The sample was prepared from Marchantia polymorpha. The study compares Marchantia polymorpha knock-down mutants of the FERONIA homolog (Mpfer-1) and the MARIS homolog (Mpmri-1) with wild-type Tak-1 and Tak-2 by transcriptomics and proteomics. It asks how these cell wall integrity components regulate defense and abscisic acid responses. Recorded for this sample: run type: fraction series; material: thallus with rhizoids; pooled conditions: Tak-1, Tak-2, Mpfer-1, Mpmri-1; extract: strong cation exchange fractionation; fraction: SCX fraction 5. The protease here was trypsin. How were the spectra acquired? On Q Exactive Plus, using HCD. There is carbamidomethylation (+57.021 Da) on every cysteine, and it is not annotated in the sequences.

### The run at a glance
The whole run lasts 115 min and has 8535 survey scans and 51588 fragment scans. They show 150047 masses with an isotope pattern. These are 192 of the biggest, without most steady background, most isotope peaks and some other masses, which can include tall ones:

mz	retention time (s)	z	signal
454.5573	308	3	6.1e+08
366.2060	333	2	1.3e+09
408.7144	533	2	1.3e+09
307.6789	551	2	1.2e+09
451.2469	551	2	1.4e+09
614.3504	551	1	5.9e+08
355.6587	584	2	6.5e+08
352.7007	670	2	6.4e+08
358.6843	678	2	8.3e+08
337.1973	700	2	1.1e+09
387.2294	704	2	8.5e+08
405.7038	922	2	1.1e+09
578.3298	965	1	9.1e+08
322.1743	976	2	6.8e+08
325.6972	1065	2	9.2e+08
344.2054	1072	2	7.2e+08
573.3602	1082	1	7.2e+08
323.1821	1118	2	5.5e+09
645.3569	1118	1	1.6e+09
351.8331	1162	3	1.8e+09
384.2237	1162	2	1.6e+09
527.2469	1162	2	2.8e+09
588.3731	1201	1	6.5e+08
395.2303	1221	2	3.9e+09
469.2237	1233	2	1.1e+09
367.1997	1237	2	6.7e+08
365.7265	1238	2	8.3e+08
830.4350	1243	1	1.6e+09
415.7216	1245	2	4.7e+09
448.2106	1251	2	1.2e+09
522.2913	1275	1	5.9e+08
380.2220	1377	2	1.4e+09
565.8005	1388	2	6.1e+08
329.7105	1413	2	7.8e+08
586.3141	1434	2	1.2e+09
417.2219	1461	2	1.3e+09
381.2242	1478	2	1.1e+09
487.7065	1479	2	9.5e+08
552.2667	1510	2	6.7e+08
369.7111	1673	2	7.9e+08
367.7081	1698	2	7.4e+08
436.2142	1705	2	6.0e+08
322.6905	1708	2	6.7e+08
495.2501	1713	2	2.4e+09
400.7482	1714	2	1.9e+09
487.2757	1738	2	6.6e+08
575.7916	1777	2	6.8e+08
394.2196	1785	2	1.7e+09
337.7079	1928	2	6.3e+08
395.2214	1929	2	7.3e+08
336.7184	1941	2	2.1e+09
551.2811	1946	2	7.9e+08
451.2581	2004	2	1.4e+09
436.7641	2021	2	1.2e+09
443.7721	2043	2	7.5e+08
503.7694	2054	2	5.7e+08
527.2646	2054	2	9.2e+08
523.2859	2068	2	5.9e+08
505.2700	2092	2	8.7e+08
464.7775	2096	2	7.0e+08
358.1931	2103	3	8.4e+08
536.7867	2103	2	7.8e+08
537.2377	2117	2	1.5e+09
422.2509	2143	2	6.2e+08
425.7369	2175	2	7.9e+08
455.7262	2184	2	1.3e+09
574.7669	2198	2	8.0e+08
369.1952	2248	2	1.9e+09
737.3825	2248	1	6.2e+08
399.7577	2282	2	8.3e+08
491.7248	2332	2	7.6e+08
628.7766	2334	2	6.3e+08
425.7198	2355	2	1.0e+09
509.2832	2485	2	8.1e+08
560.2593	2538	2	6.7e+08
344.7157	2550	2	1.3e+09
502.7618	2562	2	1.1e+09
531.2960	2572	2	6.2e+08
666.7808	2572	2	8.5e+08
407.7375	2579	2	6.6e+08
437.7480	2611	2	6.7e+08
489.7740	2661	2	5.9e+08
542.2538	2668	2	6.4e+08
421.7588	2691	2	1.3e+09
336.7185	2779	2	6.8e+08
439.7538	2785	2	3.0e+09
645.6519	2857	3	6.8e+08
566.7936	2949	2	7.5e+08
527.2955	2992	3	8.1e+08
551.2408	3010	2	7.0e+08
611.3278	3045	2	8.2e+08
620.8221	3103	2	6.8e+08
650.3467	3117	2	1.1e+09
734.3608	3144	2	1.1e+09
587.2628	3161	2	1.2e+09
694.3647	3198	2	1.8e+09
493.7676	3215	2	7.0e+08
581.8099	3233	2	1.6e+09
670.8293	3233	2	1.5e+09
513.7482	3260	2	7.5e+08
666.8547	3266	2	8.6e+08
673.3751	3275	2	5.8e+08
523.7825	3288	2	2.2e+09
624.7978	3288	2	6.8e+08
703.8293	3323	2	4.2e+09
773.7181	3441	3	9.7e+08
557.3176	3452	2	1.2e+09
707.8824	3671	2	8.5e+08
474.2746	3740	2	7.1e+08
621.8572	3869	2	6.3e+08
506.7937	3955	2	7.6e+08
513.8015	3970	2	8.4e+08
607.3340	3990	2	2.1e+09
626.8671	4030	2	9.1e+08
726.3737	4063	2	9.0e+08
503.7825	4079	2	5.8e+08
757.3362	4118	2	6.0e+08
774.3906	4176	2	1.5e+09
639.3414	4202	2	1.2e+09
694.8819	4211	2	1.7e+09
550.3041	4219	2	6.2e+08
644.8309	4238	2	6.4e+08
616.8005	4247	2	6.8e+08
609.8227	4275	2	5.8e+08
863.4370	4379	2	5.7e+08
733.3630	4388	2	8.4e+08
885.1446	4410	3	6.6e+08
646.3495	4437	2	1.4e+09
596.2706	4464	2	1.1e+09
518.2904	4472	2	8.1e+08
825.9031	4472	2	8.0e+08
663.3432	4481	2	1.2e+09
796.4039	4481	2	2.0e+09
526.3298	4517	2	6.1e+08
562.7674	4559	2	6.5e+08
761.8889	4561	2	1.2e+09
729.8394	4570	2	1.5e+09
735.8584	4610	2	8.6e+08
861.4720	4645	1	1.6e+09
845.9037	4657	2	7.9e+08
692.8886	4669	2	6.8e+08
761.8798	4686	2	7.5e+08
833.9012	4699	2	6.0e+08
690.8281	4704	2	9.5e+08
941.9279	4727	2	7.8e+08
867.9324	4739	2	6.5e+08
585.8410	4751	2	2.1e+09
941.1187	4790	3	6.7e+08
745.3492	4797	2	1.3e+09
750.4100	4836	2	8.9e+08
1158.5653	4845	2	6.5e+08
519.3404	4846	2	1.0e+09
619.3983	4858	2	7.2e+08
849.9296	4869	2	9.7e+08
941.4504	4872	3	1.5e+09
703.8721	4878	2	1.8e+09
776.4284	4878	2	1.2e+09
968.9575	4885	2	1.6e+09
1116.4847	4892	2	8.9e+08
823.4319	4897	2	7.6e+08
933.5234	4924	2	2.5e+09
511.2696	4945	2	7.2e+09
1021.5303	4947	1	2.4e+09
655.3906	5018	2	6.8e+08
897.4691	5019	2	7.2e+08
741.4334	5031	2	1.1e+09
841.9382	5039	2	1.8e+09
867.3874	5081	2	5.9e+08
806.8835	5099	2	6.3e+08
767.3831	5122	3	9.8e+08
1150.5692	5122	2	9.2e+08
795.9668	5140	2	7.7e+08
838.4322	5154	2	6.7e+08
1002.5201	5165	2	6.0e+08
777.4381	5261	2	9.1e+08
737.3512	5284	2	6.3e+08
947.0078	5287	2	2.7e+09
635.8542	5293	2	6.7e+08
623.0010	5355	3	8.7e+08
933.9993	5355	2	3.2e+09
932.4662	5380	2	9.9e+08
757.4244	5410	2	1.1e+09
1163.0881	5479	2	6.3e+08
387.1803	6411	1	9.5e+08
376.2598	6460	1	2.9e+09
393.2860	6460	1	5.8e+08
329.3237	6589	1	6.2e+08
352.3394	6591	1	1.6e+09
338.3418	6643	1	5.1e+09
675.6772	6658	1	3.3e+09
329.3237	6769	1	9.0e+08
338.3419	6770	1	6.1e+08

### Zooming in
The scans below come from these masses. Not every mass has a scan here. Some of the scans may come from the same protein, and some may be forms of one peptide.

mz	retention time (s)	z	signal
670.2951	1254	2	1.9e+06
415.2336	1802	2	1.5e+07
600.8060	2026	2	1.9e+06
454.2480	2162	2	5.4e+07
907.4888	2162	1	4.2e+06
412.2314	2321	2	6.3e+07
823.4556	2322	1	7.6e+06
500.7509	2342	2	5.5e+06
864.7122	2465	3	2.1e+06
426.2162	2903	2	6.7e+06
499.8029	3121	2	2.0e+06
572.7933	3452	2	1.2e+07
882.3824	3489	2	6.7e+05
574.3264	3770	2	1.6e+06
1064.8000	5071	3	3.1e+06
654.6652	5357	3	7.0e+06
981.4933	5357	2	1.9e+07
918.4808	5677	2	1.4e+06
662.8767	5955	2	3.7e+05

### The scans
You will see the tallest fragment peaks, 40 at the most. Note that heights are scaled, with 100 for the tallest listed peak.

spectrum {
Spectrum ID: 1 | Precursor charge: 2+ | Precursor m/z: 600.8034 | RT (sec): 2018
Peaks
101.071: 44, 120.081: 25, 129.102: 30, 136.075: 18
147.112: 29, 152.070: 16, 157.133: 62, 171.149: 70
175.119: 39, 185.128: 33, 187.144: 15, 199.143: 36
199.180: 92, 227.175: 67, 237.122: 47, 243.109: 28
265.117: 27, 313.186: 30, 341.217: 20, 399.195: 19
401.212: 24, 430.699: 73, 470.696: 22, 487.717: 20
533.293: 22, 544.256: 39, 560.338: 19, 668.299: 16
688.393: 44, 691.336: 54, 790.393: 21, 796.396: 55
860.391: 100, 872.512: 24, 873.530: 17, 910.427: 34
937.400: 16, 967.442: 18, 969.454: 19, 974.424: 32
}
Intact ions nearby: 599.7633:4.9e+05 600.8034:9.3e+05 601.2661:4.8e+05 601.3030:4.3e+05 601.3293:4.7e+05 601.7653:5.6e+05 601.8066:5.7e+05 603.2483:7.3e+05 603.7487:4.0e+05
Fragment ions: 175.119 = y1 +R, 401.212 = y3 +PE, 860.391 = y7, 430.699 = y7 2+, 974.424 = y8 +N, 487.717 = y8 2+, 544.256 = y9 2+ +L, 227.175 = b2 +LL, 341.217 = b3 +N, 796.396 = y7-CH4SO, 199.180 = a2, 101.071 = imm. Q
Suggested sequence: LLNPSQM(ox)PER
Estimated probability: 0.95
From: prolycopene isomerase (Mp_5g24430, A0AAF6BLT6)

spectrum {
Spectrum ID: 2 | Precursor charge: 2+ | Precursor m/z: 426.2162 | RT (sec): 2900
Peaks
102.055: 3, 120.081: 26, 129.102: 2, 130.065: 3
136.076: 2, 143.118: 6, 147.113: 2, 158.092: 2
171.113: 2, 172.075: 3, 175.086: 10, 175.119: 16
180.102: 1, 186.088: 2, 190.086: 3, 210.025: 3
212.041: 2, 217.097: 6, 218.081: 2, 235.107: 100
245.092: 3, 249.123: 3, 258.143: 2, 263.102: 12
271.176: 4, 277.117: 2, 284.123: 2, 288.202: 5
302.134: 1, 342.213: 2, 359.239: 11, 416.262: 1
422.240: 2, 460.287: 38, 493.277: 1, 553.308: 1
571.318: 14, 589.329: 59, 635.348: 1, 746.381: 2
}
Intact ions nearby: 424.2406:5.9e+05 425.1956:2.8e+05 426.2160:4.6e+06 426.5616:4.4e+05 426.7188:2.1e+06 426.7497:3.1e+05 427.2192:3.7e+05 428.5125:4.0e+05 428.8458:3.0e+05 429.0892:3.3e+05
Fragment ions: 175.119 = y1 +R, 288.202 = y2 +I, 359.239 = y3 +A, 460.287 = y4 +T, 589.329 = y5 +E, 263.102 = b2 +DF, 158.092 = y1-NH3, 271.176 = y2-NH3, 342.213 = y3-NH3, 571.318 = y5-H2O, 245.092 = b2-H2O, 235.107 = a2, 249.123 = int. FE-CO, 277.117 = int. FE, 284.123 = int. ETA-H2O, 302.134 = int. ETA, 102.055 = imm. E, 120.081 = imm. F
Suggested sequence: DFETAIR
Estimated probability: 0.99
From: Uncharacterized protein (AXG93_1112s1170, A0A176WAF6)

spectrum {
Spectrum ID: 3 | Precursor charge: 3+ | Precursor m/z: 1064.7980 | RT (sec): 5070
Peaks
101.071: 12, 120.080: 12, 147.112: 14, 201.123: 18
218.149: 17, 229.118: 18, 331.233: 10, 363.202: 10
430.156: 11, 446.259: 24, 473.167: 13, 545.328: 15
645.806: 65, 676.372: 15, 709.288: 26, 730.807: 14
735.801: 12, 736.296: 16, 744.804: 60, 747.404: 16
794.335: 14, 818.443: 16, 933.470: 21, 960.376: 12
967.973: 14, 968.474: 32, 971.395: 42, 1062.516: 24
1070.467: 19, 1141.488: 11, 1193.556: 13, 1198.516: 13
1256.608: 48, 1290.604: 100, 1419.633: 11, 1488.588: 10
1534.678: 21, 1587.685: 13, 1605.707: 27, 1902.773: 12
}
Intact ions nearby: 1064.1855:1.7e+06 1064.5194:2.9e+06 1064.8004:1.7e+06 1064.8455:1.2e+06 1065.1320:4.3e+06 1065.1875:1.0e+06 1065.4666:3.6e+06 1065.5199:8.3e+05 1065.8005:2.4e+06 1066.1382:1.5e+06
Fragment ions: 147.112 = y1 +K, 218.149 = y2 +A, 331.233 = y3 +I, 446.259 = y4 +D, 545.328 = y5 +V, 676.372 = y6 +M, 747.404 = y7 +A, 818.443 = y8 +A, 933.470 = y9 +D, 1062.516 = y10 +E, 1193.556 = y11 +M, 1290.604 = y12 +P, 645.806 = y12 2+, 1419.633 = y13 +E, 1534.678 = y14 +D, 1605.707 = y15 +A, 430.156 = b4, 1141.488 = b10, 709.288 = b12 2+ +EM(ox), 1488.588 = b13 +A, 744.804 = b13 2+, 1587.685 = b14 +V, 794.335 = b14 2+, 1902.773 = b17 +ADE, 201.123 = y2-NH3, 735.801 = b13-H2O 2+, 736.296 = b13-NH3 2+, 229.118 = int. VE, 473.167 = int. DEPM, 101.071 = imm. Q, 120.080 = imm. F
Suggested sequence: GDQEFAEQHVEM(ox)AVADEPMEDAAMVDIAK
Estimated probability: 0.99
From: Uncharacterized protein (AXG93_1112s1170, A0A176WAF6)

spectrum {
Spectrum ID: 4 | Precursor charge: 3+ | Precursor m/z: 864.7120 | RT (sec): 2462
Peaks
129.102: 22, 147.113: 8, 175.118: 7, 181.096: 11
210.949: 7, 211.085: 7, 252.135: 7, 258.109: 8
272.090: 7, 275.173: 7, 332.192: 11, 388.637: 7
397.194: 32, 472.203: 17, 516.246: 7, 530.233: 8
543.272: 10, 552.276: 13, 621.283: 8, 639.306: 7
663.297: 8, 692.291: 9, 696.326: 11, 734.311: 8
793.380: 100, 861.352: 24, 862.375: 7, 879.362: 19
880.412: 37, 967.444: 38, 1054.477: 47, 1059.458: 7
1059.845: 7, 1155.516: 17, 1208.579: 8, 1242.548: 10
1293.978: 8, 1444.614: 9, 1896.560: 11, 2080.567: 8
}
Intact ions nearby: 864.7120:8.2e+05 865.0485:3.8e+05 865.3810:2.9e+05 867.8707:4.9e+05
Fragment ions: 147.113 = y1 +K, 275.173 = y2 +Q, 332.192 = y3 +G, 552.276 = y5 +GY, 639.306 = y6 +S, 696.326 = y7 +G, 793.380 = y8 +P, 397.194 = y8 2+, 880.412 = y9 +S, 967.444 = y10 +S, 1054.477 = y11 +S, 1155.516 = y12 +T, 1242.548 = y13 +S, 1444.614 = y15 +SD, 663.297 = b5, 879.362 = b7 +SE, 129.102 = y1-H2O, 516.246 = b4-H2O, 861.352 = b7-H2O, 1059.458 = b9-H2O, 530.233 = b9-H2O 2+, 472.203 = int. PTASD
Suggested sequence: EEKFESEPTASDSTSSSPGSGYGQK
Estimated probability: 0.99
From: Dihydrolipoamide acetyltransferase component of pyruvate dehydrogenase complex (AXG93_1162s1120, A0A176WSG2)

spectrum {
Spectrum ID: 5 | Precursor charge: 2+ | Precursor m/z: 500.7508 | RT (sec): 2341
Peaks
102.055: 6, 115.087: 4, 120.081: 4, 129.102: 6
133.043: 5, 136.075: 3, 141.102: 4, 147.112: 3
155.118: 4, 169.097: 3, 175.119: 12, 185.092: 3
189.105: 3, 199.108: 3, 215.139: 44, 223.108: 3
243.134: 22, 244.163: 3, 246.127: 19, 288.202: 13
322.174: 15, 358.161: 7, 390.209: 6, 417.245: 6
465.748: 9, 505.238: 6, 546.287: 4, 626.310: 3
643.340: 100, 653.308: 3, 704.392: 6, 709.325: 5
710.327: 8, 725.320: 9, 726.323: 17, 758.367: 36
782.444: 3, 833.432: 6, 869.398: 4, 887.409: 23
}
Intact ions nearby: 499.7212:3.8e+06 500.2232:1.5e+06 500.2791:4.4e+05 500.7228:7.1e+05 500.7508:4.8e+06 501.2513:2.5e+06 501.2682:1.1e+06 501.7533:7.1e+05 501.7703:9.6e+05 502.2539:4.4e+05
Fragment ions: 175.119 = y1 +R, 288.202 = y2 +I, 417.245 = y3 +E, 546.287 = y4 +E, 643.340 = y5 +P, 322.174 = y5 2+, 758.367 = y6 +D, 887.409 = y7 +E, 243.134 = b2 +IE, 358.161 = b3 +D, 626.310 = y5-NH3, 869.398 = y7-H2O, 215.139 = a2, 102.055 = imm. E
Suggested sequence: IEDPEEIR
Estimated probability: 0.99
From: Uncharacterized protein (AXG93_1112s1170, A0A176WAF6)

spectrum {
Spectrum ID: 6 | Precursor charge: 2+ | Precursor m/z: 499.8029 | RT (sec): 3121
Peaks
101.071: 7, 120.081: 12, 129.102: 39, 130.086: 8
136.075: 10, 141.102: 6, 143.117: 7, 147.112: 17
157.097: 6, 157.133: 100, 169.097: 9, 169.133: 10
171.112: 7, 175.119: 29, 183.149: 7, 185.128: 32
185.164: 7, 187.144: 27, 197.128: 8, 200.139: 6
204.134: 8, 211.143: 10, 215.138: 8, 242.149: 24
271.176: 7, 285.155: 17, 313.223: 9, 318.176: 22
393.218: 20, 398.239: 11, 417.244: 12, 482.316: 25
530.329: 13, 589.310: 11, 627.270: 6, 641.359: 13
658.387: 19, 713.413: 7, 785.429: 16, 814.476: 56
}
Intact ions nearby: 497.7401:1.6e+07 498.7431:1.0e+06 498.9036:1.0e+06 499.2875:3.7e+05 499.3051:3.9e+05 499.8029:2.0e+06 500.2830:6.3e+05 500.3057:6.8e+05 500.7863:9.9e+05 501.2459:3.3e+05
Fragment ions: 147.112 = y1 +K, 204.134 = y2 +G, 318.176 = y3 +N, 417.244 = y4 +V, 530.329 = y5 +L, 658.387 = y6 +Q, 814.476 = y8 +GV, 185.128 = b2 +AI, 242.149 = b3 +G, 129.102 = y1-H2O, 130.086 = y1-NH3, 641.359 = y6-NH3, 157.133 = a2, 143.117 = int. IG-CO, 157.097 = int. GV, 171.112 = int. IG, 285.155 = int. GVQ, 398.239 = int. IGVQ, 101.071 = imm. Q
Suggested sequence: AIGVQLVNGK
Estimated probability: 0.99
From: prolycopene isomerase (Mp_5g24430, A0AAF6BLT6)

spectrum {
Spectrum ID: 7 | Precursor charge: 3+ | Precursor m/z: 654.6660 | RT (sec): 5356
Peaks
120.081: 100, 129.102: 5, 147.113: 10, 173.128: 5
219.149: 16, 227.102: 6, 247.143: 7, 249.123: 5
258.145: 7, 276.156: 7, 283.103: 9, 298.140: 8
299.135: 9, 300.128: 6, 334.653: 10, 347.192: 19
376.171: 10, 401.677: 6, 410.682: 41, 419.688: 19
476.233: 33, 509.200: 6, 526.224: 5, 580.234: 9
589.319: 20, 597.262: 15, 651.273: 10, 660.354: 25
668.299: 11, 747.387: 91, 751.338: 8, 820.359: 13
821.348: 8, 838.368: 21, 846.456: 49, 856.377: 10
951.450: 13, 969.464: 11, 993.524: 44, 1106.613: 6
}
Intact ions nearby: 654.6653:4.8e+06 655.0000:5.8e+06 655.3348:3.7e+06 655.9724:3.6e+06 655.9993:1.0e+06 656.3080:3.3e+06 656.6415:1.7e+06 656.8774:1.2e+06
Fragment ions: 147.113 = y1 +K, 276.156 = y2 +E, 347.192 = y3 +A, 476.233 = y4 +E, 589.319 = y5 +I, 660.354 = y6 +A, 747.387 = y7 +S, 846.456 = y8 +V, 993.524 = y9 +F, 1106.613 = y10 +L, 300.128 = b3 +QGN, 526.224 = b5 +PE, 597.262 = b6 +A, 668.299 = b7 +A, 856.377 = b9 +TS, 969.464 = b10 +L, 129.102 = y1-H2O, 258.145 = y2-H2O, 283.103 = b3-NH3, 509.200 = b5-NH3, 580.234 = b6-NH3, 651.273 = b7-NH3, 751.338 = b8-H2O, 838.368 = b9-H2O, 951.450 = b10-H2O, 219.149 = int. FV-CO, 227.102 = int. PE, 247.143 = int. FV, 298.140 = int. PEA, 120.081 = imm. F
Suggested sequence: QGNPEAATSLFVSAIEAEK
Estimated probability: 0.99
From: Uncharacterized protein (AXG93_1112s1170, A0A176WAF6)

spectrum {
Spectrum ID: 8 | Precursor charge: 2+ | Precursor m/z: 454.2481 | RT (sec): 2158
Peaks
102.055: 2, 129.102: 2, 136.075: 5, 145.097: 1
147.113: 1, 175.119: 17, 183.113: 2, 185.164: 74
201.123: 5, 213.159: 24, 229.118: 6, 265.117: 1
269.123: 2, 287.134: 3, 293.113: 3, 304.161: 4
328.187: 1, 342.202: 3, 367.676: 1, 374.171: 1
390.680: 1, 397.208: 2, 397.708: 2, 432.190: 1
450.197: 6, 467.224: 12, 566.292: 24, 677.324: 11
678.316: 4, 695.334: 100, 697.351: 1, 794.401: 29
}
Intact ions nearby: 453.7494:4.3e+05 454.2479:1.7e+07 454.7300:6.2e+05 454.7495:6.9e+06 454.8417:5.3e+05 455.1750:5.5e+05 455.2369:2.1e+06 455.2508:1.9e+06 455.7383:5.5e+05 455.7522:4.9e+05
Fragment ions: 175.119 = y1 +R, 304.161 = y2 +E, 467.224 = y3 +Y, 566.292 = y4 +V, 695.334 = y5 +E, 794.401 = y6 +V, 397.708 = y6 2+, 213.159 = b2 +IV, 342.202 = b3 +E, 287.134 = y2-NH3, 450.197 = y3-NH3, 677.324 = y5-H2O, 185.164 = a2, 201.123 = int. VE-CO, 229.118 = int. VE, 265.117 = int. YE-CO, 293.113 = int. YE, 328.187 = int. VEV, 102.055 = imm. E, 136.075 = imm. Y
Suggested sequence: IVEVYER
Estimated probability: 0.99
From: Uncharacterized protein (AXG93_1112s1170, A0A176WAF6)

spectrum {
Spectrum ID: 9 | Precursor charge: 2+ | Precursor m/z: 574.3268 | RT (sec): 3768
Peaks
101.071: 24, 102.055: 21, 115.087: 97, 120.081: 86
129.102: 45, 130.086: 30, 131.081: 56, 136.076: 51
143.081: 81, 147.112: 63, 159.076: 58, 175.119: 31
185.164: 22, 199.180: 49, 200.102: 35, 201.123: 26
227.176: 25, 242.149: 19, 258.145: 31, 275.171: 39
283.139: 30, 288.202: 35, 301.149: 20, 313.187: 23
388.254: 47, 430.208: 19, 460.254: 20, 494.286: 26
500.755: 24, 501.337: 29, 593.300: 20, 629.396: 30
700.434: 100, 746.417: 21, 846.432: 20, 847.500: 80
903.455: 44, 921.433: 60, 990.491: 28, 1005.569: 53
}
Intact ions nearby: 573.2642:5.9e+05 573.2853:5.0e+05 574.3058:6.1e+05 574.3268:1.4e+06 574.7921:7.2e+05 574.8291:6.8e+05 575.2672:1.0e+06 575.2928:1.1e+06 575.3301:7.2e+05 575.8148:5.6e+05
Fragment ions: 147.112 = y1 +K, 275.171 = y2 +Q, 388.254 = y3 +I, 501.337 = y4 +I, 629.396 = y5 +Q, 700.434 = y6 +A, 847.500 = y7 +F, 1005.569 = y9 +GT, 143.081 = b2 +AA, 200.102 = b3 +G, 301.149 = b4 +T, 129.102 = y1-H2O, 130.086 = y1-NH3, 258.145 = y2-NH3, 494.286 = y9-H2O 2+, 283.139 = b4-H2O, 430.208 = b5-H2O, 115.087 = a2, 131.081 = int. GT-CO, 159.076 = int. GT, 199.180 = int. II-CO, 227.176 = int. II, 242.149 = int. QI, 313.187 = int. AQI, 460.254 = int. FAQI, 101.071 = imm. Q, 120.081 = imm. F
Suggested sequence: AAGTFAQIIQK
Estimated probability: 0.99
From: Large ribosomal subunit protein uL2m (RPL2, P26859)

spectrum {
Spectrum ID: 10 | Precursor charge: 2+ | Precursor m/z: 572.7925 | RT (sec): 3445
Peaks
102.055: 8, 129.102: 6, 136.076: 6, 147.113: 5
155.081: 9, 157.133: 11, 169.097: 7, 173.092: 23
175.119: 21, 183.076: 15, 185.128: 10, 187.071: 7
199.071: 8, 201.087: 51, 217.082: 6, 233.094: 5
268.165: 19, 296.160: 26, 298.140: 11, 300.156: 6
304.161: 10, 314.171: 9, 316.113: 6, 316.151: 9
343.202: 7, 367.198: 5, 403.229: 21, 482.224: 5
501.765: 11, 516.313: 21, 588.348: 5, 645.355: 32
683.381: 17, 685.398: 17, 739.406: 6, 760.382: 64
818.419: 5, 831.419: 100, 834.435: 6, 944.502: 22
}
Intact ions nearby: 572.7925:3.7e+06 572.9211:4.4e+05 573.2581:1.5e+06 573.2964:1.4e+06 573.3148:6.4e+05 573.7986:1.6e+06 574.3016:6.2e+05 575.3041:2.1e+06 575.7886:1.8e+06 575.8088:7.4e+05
Fragment ions: 175.119 = y1 +R, 304.161 = y2 +E, 403.229 = y3 +V, 516.313 = y4 +I, 645.355 = y5 +E, 760.382 = y6 +D, 831.419 = y7 +A, 944.502 = y8 +I, 201.087 = b2 +EA, 314.171 = b3 +I, 183.076 = b2-H2O, 296.160 = b3-H2O, 367.198 = b4-H2O, 482.224 = b5-H2O, 102.055 = a1, 173.092 = a2, 157.133 = int. AI-CO, 185.128 = int. AI, 187.071 = int. AD, 300.156 = int. IAD, 316.113 = int. ADE
Suggested sequence: EAIADEIVER
Estimated probability: 0.90
From: prolycopene isomerase (Mp_5g24430, A0AAF6BLT6)

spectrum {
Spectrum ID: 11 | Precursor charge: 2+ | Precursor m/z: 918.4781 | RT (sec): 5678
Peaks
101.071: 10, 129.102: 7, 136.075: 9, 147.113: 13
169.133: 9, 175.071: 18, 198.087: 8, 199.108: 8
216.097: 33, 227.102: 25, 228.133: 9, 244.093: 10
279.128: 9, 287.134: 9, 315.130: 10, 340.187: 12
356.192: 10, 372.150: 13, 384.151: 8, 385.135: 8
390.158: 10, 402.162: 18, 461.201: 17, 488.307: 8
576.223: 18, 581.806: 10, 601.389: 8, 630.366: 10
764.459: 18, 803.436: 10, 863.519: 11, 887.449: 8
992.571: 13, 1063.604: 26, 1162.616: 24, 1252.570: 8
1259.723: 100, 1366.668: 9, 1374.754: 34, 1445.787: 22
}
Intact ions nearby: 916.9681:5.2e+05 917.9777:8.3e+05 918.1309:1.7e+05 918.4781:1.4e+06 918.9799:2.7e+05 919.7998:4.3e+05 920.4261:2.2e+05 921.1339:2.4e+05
Fragment ions: no ion series assigned
Suggested sequence: no reliable match

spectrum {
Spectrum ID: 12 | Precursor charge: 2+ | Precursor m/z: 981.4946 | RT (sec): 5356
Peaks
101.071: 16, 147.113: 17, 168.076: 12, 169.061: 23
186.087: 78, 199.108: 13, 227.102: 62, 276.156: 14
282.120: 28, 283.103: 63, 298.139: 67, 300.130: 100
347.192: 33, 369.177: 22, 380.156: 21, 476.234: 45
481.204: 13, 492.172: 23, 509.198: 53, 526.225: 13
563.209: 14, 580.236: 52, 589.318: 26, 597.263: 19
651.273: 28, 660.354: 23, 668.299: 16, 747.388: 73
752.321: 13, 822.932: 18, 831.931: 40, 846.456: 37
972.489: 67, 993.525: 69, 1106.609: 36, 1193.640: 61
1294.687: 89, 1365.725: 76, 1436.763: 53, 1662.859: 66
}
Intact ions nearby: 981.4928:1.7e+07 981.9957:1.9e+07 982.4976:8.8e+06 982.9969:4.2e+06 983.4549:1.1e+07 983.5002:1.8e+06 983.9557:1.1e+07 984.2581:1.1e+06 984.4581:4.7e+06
Same neutral mass as scan 7, at another charge and at about the same time. Shared peaks include scan 7's y3, y4, y5, y6, y7, y8, y9 and y10.
Fragment ions: 147.113 = y1 +K, 276.156 = y2 +E, 347.192 = y3 +A, 476.234 = y4 +E, 589.318 = y5 +I, 660.354 = y6 +A, 747.388 = y7 +S, 846.456 = y8 +V, 993.525 = y9 +F, 1106.609 = y10 +L, 1193.640 = y11 +S, 1294.687 = y12 +T, 1365.725 = y13 +A, 1436.763 = y14 +A, 1662.859 = y16 +PE, 831.931 = y16 2+, 186.087 = b2 +QG, 300.130 = b3 +N, 526.225 = b5 +PE, 597.263 = b6 +A, 668.299 = b7 +A, 822.932 = y16-H2O 2+, 168.076 = b2-H2O, 169.061 = b2-NH3, 282.120 = b3-H2O, 283.103 = b3-NH3, 380.156 = b4-NH3, 509.198 = b5-NH3, 580.236 = b6-NH3, 651.273 = b7-NH3, 752.321 = b8-NH3, 101.071 = a1, 972.489 = precursor-H2O 2+, 199.108 = int. PE-CO, 227.102 = int. PE, 298.139 = int. PEA, 369.177 = int. PEAA
Suggested sequence: QGNPEAATSLFVSAIEAEK
Estimated probability: 0.99
From: Uncharacterized protein (AXG93_1112s1170, A0A176WAF6)

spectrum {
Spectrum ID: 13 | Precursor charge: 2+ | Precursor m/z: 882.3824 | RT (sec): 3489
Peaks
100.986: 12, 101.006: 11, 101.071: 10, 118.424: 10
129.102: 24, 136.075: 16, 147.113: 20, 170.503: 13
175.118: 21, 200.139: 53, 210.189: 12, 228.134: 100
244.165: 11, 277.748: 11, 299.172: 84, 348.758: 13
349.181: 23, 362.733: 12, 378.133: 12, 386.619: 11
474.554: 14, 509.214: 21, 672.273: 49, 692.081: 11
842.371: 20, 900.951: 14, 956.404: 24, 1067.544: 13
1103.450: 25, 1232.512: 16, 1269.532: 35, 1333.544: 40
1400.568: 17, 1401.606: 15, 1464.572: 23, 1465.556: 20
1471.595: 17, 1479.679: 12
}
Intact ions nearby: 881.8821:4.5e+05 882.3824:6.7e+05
Fragment ions: no ion series assigned
Suggested sequence: no reliable match

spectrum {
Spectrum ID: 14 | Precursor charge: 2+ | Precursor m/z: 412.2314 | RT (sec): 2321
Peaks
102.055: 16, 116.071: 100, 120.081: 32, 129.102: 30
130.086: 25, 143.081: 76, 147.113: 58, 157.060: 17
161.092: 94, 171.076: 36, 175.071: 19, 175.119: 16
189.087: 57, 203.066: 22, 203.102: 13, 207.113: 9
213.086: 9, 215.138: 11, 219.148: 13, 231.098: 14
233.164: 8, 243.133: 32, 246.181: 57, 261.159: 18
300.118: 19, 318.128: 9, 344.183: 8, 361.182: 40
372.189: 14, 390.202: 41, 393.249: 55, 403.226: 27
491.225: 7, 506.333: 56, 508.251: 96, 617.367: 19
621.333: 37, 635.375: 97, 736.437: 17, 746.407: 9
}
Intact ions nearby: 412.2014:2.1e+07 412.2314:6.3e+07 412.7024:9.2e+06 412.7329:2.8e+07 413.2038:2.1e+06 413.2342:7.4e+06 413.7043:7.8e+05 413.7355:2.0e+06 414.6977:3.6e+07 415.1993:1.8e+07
Fragment ions: 147.113 = y1 +K, 246.181 = y2 +V, 393.249 = y3 +F, 506.333 = y4 +I, 635.375 = y5 +E, 189.087 = b2 +ST, 318.128 = b3 +E, 129.102 = y1-H2O, 130.086 = y1-NH3, 617.367 = y5-H2O, 171.076 = b2-H2O, 300.118 = b3-H2O, 161.092 = a2, 403.226 = precursor-H2O 2+, 203.102 = int. TE-CO, 213.086 = int. TE-H2O, 215.138 = int. EI-CO, 231.098 = int. TE, 233.164 = int. IF-CO, 243.133 = int. EI, 261.159 = int. IF, 344.183 = int. TEI, 372.189 = int. EIF-H2O, 390.202 = int. EIF, 102.055 = imm. E, 120.081 = imm. F
Suggested sequence: STEIFVK
Estimated probability: 0.99
From: Uncharacterized protein (AXG93_1112s1170, A0A176WAF6)

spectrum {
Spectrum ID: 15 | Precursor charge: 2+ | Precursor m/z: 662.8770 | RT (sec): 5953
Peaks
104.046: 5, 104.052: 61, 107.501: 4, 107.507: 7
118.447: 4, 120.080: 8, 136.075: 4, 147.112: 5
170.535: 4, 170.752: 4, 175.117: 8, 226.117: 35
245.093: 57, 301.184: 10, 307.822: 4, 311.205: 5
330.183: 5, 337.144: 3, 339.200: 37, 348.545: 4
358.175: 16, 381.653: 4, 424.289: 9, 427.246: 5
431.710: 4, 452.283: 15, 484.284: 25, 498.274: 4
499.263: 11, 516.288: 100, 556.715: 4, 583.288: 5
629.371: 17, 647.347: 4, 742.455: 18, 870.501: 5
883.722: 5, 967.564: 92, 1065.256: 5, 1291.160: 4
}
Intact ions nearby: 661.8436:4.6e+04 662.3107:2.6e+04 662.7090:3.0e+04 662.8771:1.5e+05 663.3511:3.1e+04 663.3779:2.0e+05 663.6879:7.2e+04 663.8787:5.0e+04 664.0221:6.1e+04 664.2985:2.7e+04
Fragment ions: 175.117 = y1 +R, 516.288 = y4 +PPF, 629.371 = y5 +I, 742.455 = y6 +L, 967.564 = y8 +PQ, 484.284 = y8 2+, 245.093 = b2 +(ac)-AM, 358.175 = b3 +L, 583.288 = b5 +PQ, 498.274 = y4-H2O, 499.263 = y4-NH3, 427.246 = y7-NH3 2+, 330.183 = a3, 226.117 = int. PQ, 339.200 = int. LPQ, 452.283 = int. LPQL, 104.052 = imm. M, 120.080 = imm. F
Suggested sequence: (ac)-AMLPQLIPPFR
Estimated probability: 0.99
From: Tyrosine specific protein phosphatases domain-containing protein (AXG93_1762s1250, A0A176W9E8)

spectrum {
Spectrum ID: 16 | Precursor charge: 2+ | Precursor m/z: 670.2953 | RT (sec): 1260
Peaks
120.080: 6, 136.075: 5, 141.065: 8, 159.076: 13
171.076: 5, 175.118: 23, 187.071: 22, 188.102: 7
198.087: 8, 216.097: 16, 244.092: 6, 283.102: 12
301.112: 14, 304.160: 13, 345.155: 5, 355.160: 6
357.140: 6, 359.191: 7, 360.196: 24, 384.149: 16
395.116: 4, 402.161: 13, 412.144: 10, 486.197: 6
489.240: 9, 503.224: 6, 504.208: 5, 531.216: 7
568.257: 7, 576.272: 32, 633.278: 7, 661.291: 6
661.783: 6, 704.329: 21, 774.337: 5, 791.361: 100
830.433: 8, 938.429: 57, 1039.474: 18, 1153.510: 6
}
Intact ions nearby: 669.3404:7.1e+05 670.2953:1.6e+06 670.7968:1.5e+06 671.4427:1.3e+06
Fragment ions: 175.118 = y1 +R, 360.196 = y3 +GQ, 489.240 = y4 +E, 576.272 = y5 +S, 704.329 = y6 +Q, 791.361 = y7 +S, 938.429 = y8 +F, 1039.474 = y9 +T, 1153.510 = y10 +N, 187.071 = b2 +GE, 301.112 = b3 +N, 402.161 = b4 +T, 774.337 = y7-NH3, 568.257 = y10-H2O 2+, 283.102 = b3-H2O, 384.149 = b4-H2O, 531.216 = b5-H2O, 159.076 = a2, 661.291 = precursor-H2O 2+, 661.783 = precursor-NH3 2+, 188.102 = int. NT-CO, 198.087 = int. NT-H2O, 216.097 = int. NT, 244.092 = int. EN, 120.080 = imm. F
Suggested sequence: GENTFSQSEGQR
Estimated probability: 0.99
From: Large ribosomal subunit protein uL2m (RPL2, P26859)

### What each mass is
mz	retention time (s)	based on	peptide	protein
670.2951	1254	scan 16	GENTFSQSEGQR	RPL2
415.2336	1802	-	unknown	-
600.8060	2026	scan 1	LLNPSQM(ox)PER	prolycopene isomerase (A0AAF6BLT6)
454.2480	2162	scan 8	IVEVYER	Uncharacterized protein (A0A176WAF6)
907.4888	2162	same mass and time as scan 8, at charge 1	IVEVYER	Uncharacterized protein (A0A176WAF6)
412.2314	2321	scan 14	STEIFVK	Uncharacterized protein (A0A176WAF6)
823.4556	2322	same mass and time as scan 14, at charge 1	STEIFVK	Uncharacterized protein (A0A176WAF6)
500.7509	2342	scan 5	IEDPEEIR	Uncharacterized protein (A0A176WAF6)
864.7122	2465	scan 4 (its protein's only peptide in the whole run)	EEKFESEPTASDSTSSSPGSGYGQK	Dihydrolipoamide acetyltransferase component of pyruvate dehydrogenase complex (A0A176WSG2) (rests on one peptide)
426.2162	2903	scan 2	DFETAIR	Uncharacterized protein (A0A176WAF6)
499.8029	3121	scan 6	AIGVQLVNGK	prolycopene isomerase (A0AAF6BLT6)
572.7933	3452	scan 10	EAIADEIVER	prolycopene isomerase (A0AAF6BLT6)
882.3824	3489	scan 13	unknown	-
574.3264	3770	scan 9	AAGTFAQIIQK	RPL2
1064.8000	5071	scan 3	GDQEFAEQHVEM(ox)AVADEPMEDAAMVDIAK	Uncharacterized protein (A0A176WAF6)
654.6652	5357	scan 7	QGNPEAATSLFVSAIEAEK	Uncharacterized protein (A0A176WAF6)
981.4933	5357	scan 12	QGNPEAATSLFVSAIEAEK	Uncharacterized protein (A0A176WAF6)
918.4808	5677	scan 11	unknown	-
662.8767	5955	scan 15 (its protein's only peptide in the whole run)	(ac)-AMLPQLIPPFR	Tyrosine specific protein phosphatases domain-containing protein (A0A176W9E8) (rests on one peptide)

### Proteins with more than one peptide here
- Scans 1, 6 and 10: 3 peptides of prolycopene isomerase (Mp_5g24430, A0AAF6BLT6). These scans cover residues 356-365, 385-394 and 489-498 of its 612 residues.
- Scans 2, 3, 5, 7, 8, 12 and 14: 6 peptides of Uncharacterized protein (AXG93_1112s1170, A0A176WAF6). These scans cover residues 111-139, 242-248, 271-278, 418-424, 498-504 and 555-573 of its 865 residues.
- Scans 9 and 16: 2 peptides of Large ribosomal subunit protein uL2m (RPL2, P26859). These scans cover residues 196-207 and 390-400 of its 501 residues.